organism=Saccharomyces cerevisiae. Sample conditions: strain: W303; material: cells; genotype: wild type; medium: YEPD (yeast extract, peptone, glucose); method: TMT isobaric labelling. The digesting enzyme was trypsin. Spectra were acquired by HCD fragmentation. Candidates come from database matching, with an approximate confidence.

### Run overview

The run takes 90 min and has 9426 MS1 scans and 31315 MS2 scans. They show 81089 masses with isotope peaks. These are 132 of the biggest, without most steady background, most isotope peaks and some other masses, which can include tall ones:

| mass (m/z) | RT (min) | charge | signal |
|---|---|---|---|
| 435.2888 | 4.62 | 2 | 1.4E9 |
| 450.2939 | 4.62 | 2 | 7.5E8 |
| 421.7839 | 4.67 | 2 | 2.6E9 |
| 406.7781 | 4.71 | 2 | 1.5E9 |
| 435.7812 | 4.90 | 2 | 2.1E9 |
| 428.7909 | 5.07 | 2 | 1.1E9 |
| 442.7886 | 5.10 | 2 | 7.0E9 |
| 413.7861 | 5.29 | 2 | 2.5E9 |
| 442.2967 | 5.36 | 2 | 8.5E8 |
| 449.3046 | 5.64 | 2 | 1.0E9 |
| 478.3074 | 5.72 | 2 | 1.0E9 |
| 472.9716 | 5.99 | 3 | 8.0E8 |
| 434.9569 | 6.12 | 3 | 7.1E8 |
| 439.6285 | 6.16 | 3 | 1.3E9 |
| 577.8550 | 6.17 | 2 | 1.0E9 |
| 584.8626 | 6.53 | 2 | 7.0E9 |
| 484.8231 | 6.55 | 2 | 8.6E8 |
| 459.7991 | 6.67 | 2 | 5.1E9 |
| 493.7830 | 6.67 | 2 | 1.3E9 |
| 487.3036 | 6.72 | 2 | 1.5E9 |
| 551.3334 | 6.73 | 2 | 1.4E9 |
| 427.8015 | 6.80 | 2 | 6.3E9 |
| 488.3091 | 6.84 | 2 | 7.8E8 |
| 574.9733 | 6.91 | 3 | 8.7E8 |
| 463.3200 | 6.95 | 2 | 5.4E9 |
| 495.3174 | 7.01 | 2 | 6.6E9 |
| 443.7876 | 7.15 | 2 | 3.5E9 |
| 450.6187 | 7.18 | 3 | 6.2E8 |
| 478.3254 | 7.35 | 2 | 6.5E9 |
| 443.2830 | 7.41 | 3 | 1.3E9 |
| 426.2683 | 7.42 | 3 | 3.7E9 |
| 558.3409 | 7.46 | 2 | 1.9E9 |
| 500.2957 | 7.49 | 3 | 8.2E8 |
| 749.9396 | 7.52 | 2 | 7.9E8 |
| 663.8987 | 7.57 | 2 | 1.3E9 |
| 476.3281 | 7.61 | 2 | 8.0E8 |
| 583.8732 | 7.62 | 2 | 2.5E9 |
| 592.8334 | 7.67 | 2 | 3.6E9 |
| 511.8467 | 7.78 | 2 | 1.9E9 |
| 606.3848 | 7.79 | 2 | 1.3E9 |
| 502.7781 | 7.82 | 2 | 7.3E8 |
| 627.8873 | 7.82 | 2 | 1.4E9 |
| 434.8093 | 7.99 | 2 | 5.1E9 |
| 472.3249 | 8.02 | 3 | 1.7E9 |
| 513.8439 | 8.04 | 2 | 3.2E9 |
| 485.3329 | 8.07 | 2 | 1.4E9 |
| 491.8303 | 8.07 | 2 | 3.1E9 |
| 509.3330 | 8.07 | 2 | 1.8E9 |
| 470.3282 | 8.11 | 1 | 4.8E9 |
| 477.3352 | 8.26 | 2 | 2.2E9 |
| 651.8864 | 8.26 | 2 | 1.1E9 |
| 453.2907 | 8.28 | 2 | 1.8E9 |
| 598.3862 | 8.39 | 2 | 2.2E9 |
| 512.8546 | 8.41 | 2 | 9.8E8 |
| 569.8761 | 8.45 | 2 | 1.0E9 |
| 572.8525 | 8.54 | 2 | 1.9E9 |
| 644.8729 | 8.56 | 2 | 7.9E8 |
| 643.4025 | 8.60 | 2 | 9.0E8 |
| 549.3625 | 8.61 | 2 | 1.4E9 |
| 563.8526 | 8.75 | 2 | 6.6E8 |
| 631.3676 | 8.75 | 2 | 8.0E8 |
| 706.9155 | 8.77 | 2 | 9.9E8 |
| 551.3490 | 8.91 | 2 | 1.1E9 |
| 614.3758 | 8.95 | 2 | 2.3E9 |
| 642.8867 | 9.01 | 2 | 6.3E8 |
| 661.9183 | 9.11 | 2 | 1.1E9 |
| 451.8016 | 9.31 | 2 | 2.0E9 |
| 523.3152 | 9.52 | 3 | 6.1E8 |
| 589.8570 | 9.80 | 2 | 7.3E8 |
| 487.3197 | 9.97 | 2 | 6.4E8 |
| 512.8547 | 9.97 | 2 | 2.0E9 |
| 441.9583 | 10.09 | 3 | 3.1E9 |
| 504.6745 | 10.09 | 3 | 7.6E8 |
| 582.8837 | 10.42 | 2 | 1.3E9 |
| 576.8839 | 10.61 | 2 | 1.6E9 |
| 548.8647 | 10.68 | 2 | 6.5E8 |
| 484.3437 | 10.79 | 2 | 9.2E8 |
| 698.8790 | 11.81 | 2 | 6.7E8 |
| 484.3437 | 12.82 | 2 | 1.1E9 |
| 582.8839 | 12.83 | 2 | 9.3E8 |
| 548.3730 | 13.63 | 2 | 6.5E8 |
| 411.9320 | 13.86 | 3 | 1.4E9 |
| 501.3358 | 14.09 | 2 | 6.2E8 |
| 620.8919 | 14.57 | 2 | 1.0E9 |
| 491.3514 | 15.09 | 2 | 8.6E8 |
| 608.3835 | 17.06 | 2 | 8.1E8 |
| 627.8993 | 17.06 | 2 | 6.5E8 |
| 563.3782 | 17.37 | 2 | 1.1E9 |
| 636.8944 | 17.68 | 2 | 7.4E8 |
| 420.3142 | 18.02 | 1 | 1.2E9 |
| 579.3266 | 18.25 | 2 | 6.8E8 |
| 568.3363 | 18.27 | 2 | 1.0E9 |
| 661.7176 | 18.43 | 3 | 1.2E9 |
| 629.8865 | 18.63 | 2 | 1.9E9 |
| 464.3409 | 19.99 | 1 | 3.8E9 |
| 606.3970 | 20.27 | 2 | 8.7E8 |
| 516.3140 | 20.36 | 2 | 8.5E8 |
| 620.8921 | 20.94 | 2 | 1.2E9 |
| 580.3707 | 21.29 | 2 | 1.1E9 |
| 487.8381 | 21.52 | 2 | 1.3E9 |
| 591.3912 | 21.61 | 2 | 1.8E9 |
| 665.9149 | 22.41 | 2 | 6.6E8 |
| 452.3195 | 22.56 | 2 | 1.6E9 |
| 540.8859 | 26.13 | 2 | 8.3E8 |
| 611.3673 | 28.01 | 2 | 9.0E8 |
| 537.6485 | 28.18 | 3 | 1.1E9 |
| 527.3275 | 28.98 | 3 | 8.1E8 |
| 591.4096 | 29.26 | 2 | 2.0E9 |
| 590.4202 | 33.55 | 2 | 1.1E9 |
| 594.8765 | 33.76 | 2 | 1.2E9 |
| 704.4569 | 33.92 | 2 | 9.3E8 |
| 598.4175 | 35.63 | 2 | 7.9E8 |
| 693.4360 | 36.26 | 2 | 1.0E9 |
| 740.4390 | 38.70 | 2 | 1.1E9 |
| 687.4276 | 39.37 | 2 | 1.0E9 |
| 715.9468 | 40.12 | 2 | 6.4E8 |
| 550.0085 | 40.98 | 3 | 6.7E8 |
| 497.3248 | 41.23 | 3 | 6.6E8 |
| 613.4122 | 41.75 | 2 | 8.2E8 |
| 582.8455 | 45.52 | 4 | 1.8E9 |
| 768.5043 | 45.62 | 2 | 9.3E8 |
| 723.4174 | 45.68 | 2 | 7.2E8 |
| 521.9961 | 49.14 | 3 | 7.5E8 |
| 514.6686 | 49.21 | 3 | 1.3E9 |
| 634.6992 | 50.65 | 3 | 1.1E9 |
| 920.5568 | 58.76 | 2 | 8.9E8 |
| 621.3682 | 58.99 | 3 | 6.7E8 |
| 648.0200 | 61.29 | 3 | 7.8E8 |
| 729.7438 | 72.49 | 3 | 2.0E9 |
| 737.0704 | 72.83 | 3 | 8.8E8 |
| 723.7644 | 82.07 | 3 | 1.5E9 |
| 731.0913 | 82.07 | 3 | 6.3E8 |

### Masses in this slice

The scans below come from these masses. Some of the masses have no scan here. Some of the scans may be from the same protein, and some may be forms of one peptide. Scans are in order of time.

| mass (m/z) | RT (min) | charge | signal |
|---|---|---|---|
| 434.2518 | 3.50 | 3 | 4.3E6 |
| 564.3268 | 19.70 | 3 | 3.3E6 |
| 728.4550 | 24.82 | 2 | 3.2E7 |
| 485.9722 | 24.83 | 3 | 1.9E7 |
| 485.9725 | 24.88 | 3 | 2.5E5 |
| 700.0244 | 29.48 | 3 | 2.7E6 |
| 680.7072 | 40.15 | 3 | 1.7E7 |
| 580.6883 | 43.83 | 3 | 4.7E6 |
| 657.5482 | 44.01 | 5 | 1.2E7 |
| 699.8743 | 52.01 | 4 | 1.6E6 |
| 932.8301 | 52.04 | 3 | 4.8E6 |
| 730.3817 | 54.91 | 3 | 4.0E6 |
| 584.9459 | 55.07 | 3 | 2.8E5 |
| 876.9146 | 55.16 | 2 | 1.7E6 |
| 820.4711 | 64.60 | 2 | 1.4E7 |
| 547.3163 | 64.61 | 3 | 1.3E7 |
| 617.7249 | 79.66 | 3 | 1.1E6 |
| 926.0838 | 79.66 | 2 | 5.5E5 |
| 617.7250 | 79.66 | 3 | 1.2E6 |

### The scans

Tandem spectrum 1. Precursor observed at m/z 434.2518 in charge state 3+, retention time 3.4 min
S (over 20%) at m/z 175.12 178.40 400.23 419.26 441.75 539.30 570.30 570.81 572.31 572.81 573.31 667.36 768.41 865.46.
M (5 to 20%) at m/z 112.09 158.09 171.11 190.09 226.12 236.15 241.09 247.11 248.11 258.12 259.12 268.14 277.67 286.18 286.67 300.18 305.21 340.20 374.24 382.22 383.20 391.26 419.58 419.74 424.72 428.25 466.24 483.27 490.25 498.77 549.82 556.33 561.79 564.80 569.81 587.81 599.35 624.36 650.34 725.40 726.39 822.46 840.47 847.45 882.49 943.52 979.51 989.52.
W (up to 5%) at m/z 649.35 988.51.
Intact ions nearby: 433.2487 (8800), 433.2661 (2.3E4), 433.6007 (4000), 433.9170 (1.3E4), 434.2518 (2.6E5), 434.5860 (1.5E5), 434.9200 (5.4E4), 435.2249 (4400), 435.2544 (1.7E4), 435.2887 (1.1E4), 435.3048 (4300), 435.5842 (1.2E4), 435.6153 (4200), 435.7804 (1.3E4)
Matched peaks:
y1 175.12
y3 400.23
y4 556.33
y7 882.49
y7^2 441.75
b1 419.26
y1-NH3 158.09
y3-H2O 382.22
y3-NH3 383.20
y4-NH3 539.30
y5-NH3 667.36
y6-NH3 768.41
y7-NH3 865.46
b3-H2O 599.35
a1 391.26
precursor-H2O^3 428.25
internal PQ 226.12
internal PTQR 483.27
imm. R-NH3 112.09
cleaved tag 305.21
Rank 1: [+304.2071]-NPTQRPQR
ID confidence: 0.95
Source protein: Small ribosomal subunit protein eS10A (RPS10A, Q08745)

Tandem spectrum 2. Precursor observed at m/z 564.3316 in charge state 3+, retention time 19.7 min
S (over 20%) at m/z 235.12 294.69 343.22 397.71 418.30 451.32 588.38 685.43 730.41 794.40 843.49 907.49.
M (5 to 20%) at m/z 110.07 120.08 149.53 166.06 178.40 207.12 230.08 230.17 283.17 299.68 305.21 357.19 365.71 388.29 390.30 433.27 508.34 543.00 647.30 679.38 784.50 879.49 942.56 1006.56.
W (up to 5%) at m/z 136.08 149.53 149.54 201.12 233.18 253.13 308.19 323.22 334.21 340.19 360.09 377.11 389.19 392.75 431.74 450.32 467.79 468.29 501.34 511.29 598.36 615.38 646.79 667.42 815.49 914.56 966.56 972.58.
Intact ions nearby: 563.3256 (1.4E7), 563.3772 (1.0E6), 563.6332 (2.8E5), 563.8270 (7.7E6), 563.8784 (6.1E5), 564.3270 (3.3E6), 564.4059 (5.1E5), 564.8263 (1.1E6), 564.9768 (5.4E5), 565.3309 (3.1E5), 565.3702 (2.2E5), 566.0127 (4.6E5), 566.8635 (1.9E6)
Matched peaks:
y1 451.32
y2 588.38
y2^2 294.69
y3 685.43
y3^2 343.22
y4 784.50
y4^2 392.75
b1 418.30
b3 679.38
b4 794.40
b5 907.49
b6 1006.56
y3-H2O 667.42
b2-CH4SO 501.34
b3-CH4SO 615.38
b4-CH4SO 730.41
b5-CH4SO 843.49
b6-CH4SO 942.56
a1 390.30
a5 879.49
precursor-CH4SO^3 543.00
internal PH-CO 207.12
internal ND 230.08
internal PH 235.12
internal M[+15.9949]ND 377.11
imm. H 110.07
cleaved tag 305.21
Rank 1: [+304.2071]-LM[+15.9949]NDIVPHK[+304.2071]
ID confidence: 0.99
Source protein: Protein DOS2 (DOS2, P54858)

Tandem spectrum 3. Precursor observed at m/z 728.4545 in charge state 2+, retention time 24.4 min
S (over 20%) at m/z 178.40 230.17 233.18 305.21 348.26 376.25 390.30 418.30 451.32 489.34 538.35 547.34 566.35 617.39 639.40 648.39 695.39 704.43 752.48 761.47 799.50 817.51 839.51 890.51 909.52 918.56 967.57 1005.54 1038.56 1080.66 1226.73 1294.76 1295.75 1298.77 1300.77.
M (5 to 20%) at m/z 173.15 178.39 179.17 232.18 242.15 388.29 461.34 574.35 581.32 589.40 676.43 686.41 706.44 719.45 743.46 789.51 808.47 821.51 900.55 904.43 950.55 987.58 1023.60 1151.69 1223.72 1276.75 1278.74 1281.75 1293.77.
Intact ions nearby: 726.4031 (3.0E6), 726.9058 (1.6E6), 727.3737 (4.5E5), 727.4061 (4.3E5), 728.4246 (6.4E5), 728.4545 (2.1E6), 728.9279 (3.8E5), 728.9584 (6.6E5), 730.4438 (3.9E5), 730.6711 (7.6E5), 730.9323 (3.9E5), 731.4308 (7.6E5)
Matched peaks:
y1 451.32
y2 538.35
y3 639.40
y4 752.48
y5 839.51
y6 967.57
y7 1080.66
b1 376.25
b2 489.34
b3 617.39
b4 704.43
b5 817.51
b6 918.56
y5-H2O 821.51
y6-NH3 950.55
b4-H2O 686.41
b5-H2O 799.50
b6-H2O 900.55
b7-H2O 987.58
a1 348.26
a2 461.34
a3 589.40
a4 676.43
a5 789.51
precursor-H2O^2 719.45
internal LQ 242.15
cleaved tag 305.21
Rank 1: [+304.2071]-ALQSLTSK[+304.2071]
ID confidence: 0.99
Source protein: Small ribosomal subunit protein eS10A (RPS10A, Q08745) (or a close relative)
Looks chimeric with: [+304.2071]-IETLEDK[+304.2071] (2+, m/z 728.43): b2 547.34, y2 566.35, b3 648.39, y3 695.39, b4 761.47, y4 808.47, b5 890.51, y5 909.52, b6 1005.54, y6 1038.56

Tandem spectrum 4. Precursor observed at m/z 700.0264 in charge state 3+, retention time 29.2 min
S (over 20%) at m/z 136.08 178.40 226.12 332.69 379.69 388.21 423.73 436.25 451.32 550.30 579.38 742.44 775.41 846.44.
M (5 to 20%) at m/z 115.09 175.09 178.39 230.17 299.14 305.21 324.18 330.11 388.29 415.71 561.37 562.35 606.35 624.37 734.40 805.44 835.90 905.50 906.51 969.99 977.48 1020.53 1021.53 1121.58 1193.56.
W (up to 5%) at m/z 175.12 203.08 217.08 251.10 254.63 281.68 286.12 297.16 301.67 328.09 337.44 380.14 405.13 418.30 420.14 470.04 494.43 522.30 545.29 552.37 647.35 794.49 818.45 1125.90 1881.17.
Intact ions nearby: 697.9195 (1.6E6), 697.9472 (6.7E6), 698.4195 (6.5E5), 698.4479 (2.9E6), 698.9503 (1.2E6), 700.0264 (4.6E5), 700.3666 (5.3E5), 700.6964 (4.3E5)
Matched peaks:
y1 451.32
y2 579.38
y3 742.44
y4 905.50
y5 1020.53
y6 1121.58
b1 436.25
b2 550.30
b3 647.35
b4 775.41
b5 846.44
b6 977.48
b8 1193.56
y2-H2O 561.37
y2-NH3 562.35
y2-NH3^2 281.68
a2 522.30
a5 818.45
internal AM-CO 175.09
internal AM 203.08
internal TD 217.08
internal PQ 226.12
internal PQA 297.16
internal TDY 380.14
imm. Y 136.08
cleaved tag 305.21
Rank 1: [+304.2071]-MNPQAMTDYYQK[+304.2071]
ID confidence: 0.99
Source protein: Nuclear polyadenylated RNA-binding protein 4 (HRP1, Q99383)

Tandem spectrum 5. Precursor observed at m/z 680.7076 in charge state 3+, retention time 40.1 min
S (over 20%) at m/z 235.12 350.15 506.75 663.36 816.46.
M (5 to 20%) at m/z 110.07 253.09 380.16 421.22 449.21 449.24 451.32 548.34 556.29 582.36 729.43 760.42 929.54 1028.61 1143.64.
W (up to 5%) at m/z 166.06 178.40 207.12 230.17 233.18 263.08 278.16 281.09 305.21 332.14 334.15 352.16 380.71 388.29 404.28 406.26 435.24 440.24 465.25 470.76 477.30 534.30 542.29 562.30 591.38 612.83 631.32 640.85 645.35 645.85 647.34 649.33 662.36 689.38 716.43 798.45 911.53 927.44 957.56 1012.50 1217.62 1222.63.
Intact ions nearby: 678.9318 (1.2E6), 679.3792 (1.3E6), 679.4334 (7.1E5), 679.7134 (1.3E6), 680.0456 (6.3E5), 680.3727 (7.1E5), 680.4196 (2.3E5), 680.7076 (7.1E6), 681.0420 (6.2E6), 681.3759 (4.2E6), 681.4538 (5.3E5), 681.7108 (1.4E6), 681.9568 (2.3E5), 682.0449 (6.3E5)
Matched peaks:
y1 451.32
y2 582.36
y3 729.43
y4 816.46
y5 929.54
y6 1028.61
y7 1143.64
y8^2 640.85
y9^2 689.38
b1 406.26
b2 477.30
b3 548.34
b4 663.36
b5 760.42
b6^2 449.24
b7 1012.50
b7^2 506.75
b8^2 556.29
b9^2 612.83
y4-H2O 798.45
y5-H2O 911.53
b4-H2O 645.35
b6-H2O^2 440.24
b10-H2O^2 647.34
internal PH-CO 207.12
internal PH 235.12
internal HD 253.09
internal DPH 350.15
internal HDV 352.16
internal PHDV 449.21
internal HDVI 465.25
internal PHDVI 562.30
internal PHDVIS 649.33
imm. H 110.07
cleaved tag 305.21
Rank 1: [+304.2071]-TAADPHDVISFMK[+304.2071]
ID confidence: 0.99
Source protein: Ribulose-phosphate 3-epimerase (RPE1, P46969)

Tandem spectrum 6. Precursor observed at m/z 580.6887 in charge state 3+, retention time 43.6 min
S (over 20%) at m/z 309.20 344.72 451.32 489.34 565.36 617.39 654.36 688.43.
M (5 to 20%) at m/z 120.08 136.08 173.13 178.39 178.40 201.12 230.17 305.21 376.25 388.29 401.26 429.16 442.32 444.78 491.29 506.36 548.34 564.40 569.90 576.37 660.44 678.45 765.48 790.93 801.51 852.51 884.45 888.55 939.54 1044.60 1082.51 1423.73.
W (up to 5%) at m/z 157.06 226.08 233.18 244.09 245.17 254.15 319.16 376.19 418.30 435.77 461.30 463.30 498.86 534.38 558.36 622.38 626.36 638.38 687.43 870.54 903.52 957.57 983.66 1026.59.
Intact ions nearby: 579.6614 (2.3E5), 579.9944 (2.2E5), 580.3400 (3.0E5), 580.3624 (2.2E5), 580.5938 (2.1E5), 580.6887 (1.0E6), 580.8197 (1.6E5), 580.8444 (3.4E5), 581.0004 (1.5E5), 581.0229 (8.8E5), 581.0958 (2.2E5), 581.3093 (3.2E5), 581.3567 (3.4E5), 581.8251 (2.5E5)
Matched peaks:
y1 451.32
y2 565.36
y3 678.45
y4 765.48
y5 852.51
y6 939.54
y9^2 626.36
b1 376.25
b2 489.34
b3 617.39
b4 688.43
b5 801.51
b6 888.55
y2-NH3 548.34
y3-H2O 660.44
b6-H2O 870.54
b7-H2O 957.57
b8-H2O 1044.60
internal LS-CO 173.13
internal LS 201.12
cleaved tag 305.21
Rank 1: [+304.2071]-ALQALSSSLNK[+304.2071]
ID confidence: 0.99
Source protein: Nuclear polyadenylated RNA-binding protein 4 (HRP1, Q99383)

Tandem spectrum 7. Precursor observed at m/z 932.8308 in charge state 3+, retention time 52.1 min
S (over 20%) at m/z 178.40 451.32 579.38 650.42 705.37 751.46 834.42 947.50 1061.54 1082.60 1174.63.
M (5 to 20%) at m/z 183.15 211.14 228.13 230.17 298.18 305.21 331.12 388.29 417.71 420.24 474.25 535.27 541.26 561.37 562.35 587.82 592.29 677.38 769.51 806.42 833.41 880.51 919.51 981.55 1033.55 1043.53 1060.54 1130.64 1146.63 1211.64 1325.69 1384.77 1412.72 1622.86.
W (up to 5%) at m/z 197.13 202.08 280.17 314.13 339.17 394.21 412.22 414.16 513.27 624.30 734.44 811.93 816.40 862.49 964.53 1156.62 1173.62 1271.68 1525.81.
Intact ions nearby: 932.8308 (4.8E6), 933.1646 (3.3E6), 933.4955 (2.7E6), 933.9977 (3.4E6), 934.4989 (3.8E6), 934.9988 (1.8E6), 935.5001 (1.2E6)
Matched peaks:
y1 451.32
y2 579.38
y3 650.42
y4 751.46
y5 880.51
y6 981.55
y7 1082.60
y8 1211.64
y9 1325.69
y10 1412.72
y11 1525.81
y12 1622.86
y12^2 811.93
b1 420.24
b2 535.27
b3 592.29
b4 705.37
b5 834.42
b6 947.50
b7 1061.54
b8 1174.63
b9 1271.68
b10 1384.77
y2-H2O 561.37
y2-NH3 562.35
y4-NH3 734.44
y5-H2O 862.49
y6-NH3 964.53
b5-H2O 816.40
b7-H2O 1043.53
b8-H2O 1156.62
a4 677.38
a5 806.42
a6 919.51
a7 1033.55
a8 1146.63
internal LP-CO 183.15
internal SN 202.08
internal LP 211.14
internal IN 228.13
internal PIS-H2O 280.17
internal PIS 298.18
internal SNE 331.12
internal PISN 412.22
internal PISNE 541.26
cleaved tag 305.21
Rank 1: [+304.2071]-DDGIEINLPISNETTETAQK[+304.2071]
ID confidence: 0.99
Source protein: Protein DOS2 (DOS2, P54858)

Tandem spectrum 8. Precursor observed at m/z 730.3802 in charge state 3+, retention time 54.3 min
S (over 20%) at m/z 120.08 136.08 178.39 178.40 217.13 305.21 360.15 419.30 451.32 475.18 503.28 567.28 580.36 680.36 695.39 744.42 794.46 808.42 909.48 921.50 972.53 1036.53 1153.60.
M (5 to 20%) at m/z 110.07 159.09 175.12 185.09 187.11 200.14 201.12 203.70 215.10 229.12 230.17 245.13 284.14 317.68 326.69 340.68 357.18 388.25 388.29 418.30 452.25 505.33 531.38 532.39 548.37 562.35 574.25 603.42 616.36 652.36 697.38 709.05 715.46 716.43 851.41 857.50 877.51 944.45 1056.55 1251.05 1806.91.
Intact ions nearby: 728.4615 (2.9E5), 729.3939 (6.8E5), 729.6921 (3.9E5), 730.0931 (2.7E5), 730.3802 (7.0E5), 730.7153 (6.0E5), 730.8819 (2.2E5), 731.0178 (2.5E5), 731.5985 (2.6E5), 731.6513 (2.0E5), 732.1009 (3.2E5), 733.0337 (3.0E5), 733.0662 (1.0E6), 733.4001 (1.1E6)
Matched peaks:
y1 451.32
y2 580.36
y3 695.39
y4 794.46
y5 909.48
y6 1056.55
y7 1153.60
b1 452.25
b2 567.28
b3 680.36
b4 808.42
b5 921.50
b6 1036.53
y2-H2O 562.35
b2-CH4SO 503.28
b3-CH4SO 616.36
b4-CH4SO 744.42
b5-CH4SO 857.50
b6-CH4SO 972.53
a3 652.36
precursor-CH4SO^3 709.05
internal DV-CO 187.11
internal DL-CO 201.12
internal DV 215.10
internal PF-CO 217.13
internal DL 229.12
internal PF 245.13
internal DLQ 357.18
internal DPF 360.15
internal DPFD 475.18
internal PFDVD 574.25
imm. F 120.08
cleaved tag 305.21
Rank 1: [+304.2071]-M[+15.9949]DLQLDPFDVDEK[+304.2071]
ID confidence: 0.99
Source protein: Protein DOS2 (DOS2, P54858)

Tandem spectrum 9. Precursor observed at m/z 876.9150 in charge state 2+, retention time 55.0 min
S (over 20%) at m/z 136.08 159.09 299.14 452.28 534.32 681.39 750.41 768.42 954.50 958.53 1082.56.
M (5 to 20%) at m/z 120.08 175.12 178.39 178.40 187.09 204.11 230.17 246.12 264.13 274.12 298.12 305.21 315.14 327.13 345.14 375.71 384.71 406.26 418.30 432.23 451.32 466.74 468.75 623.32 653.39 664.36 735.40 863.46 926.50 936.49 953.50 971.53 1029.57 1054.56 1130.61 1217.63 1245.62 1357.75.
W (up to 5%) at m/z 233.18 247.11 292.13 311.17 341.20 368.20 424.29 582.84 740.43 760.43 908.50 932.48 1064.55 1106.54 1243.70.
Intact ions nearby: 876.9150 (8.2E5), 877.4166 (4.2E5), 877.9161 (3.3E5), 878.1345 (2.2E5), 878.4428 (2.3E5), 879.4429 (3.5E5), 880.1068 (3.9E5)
Matched peaks:
y2 345.14
b1 406.26
b2 534.32
b3 681.39
b4 768.42
b5 954.50
b6 1082.56
b7 1245.62
y2-H2O 327.13
b3-NH3 664.36
b4-H2O 750.41
b5-H2O 936.49
b6-H2O 1064.55
a3 653.39
a4 740.43
a5 926.50
a6 1054.56
a7 1217.63
internal SW-CO 246.12
internal QY-CO 264.13
internal SW 274.12
internal QY 292.13
internal WQ 315.14
imm. F 120.08
imm. Y 136.08
imm. W 159.09
cleaved tag 305.21
Rank 1: [+304.2071]-TQFSWQYYYY
ID confidence: 0.99
Source protein: Small ribosomal subunit protein eS10A (RPS10A, Q08745) (or a close relative)

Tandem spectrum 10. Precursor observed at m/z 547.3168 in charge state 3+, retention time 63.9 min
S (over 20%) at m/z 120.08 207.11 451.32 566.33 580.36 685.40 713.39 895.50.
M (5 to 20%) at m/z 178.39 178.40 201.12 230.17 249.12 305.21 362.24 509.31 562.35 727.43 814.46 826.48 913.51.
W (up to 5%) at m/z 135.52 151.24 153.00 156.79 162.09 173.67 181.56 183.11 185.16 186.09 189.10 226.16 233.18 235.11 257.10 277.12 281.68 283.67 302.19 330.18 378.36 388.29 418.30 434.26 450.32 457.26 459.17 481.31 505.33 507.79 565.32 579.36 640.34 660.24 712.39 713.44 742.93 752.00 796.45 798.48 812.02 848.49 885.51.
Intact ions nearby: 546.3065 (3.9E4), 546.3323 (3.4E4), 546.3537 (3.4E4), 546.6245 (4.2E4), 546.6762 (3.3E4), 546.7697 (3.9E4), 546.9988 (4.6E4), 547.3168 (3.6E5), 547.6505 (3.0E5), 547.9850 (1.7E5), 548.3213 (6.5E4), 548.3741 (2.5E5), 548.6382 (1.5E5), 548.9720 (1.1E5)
Matched peaks:
y1 451.32
y1^2 226.16
y2 580.36
y3 727.43
y4 814.46
b1 362.24
b2 509.31
b3 566.33
b4 713.39
b5 826.48
b6 913.51
y2-H2O 562.35
y2-H2O^2 281.68
y4-H2O 796.45
b6-H2O 895.50
a2 481.31
a4 685.40
a5 798.48
a6 885.51
internal LS-H2O 183.11
internal LS 201.12
internal SF-CO 207.11
internal SF 235.11
internal FE-CO 249.12
internal FE 277.12
imm. F 120.08
cleaved tag 305.21
Rank 1: [+304.2071]-GFGFLSFEK[+304.2071]
ID confidence: 0.99
Source protein: Nuclear polyadenylated RNA-binding protein 4 (HRP1, Q99383)

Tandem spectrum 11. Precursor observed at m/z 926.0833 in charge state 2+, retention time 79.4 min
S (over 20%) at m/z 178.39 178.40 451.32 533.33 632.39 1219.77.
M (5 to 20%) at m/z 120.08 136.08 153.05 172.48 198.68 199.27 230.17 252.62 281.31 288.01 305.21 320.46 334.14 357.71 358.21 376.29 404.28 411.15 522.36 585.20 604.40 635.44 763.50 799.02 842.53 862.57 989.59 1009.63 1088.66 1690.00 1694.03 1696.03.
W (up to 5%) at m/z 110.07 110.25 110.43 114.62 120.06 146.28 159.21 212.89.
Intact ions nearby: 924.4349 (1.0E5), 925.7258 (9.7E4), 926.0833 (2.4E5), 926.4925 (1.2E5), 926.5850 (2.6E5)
Matched peaks:
y1 451.32
y2 522.36
y3 635.44
y4 763.50
y5 862.57
y6 1009.63
y8 1219.77
b1 404.28
b2 533.33
b3 632.39
b5 842.53
b6 989.59
b7 1088.66
a1 376.29
a3 604.40
internal PLF 358.21
imm. F 120.08
cleaved tag 305.21
Rank 1: [+304.2071]-VEVPLFVQLAK[+304.2071]
ID confidence: 0.99
Source protein: Serine/threonine-protein phosphatase 2A 56 kDa regulatory subunit delta isoform (RTS1, P38903)

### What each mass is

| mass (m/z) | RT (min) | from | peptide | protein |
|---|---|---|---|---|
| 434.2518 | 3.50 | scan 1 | [+304.2071]-NPTQRPQR | RPS10A |
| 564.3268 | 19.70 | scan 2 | [+304.2071]-LM[+15.9949]NDIVPHK[+304.2071] | DOS2 |
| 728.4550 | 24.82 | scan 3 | [+304.2071]-ALQSLTSK[+304.2071] | RPS10A (or a close relative) |
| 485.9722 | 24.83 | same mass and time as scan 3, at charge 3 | [+304.2071]-ALQSLTSK[+304.2071] | RPS10A (or a close relative) |
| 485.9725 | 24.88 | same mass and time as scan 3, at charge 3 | [+304.2071]-ALQSLTSK[+304.2071] | RPS10A (or a close relative) |
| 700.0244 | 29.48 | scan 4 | [+304.2071]-MNPQAMTDYYQK[+304.2071] | HRP1 |
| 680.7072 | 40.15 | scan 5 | [+304.2071]-TAADPHDVISFMK[+304.2071] | RPE1 |
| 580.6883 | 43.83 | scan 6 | [+304.2071]-ALQALSSSLNK[+304.2071] | HRP1 |
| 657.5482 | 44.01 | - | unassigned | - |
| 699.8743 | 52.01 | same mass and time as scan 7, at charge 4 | [+304.2071]-DDGIEINLPISNETTETAQK[+304.2071] | DOS2 |
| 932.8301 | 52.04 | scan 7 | [+304.2071]-DDGIEINLPISNETTETAQK[+304.2071] | DOS2 |
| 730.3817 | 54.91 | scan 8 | [+304.2071]-M[+15.9949]DLQLDPFDVDEK[+304.2071] | DOS2 |
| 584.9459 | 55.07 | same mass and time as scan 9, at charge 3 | [+304.2071]-TQFSWQYYYY | RPS10A (or a close relative) |
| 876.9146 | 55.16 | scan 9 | [+304.2071]-TQFSWQYYYY | RPS10A (or a close relative) |
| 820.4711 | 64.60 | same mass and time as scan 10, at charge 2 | [+304.2071]-GFGFLSFEK[+304.2071] | HRP1 |
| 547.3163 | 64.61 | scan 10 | [+304.2071]-GFGFLSFEK[+304.2071] | HRP1 |
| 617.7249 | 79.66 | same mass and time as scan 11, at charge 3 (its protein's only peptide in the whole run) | [+304.2071]-VEVPLFVQLAK[+304.2071] | RTS1 (rests on one peptide) |
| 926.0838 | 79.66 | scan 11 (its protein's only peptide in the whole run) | [+304.2071]-VEVPLFVQLAK[+304.2071] | RTS1 (rests on one peptide) |
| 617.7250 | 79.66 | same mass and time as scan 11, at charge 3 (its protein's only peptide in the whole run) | [+304.2071]-VEVPLFVQLAK[+304.2071] | RTS1 (rests on one peptide) |

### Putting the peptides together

- Scans 1, 3 and 9: 3 peptides of Small ribosomal subunit protein eS10A (RPS10A, Q08745). These scans cover residues 45-52, 57-66 and 96-103 of its 105 residues. 2 of the peptides could also come from a close relative.
- Scans 2, 7 and 8: 3 peptides of Protein DOS2 (DOS2, P54858). These scans cover residues 73-92, 173-185 and 202-210 of its 310 residues.
- Scans 4, 6 and 10: 3 peptides of Nuclear polyadenylated RNA-binding protein 4 (HRP1, Q99383). These scans cover residues 44-54, 201-209 and 368-379 of its 534 residues.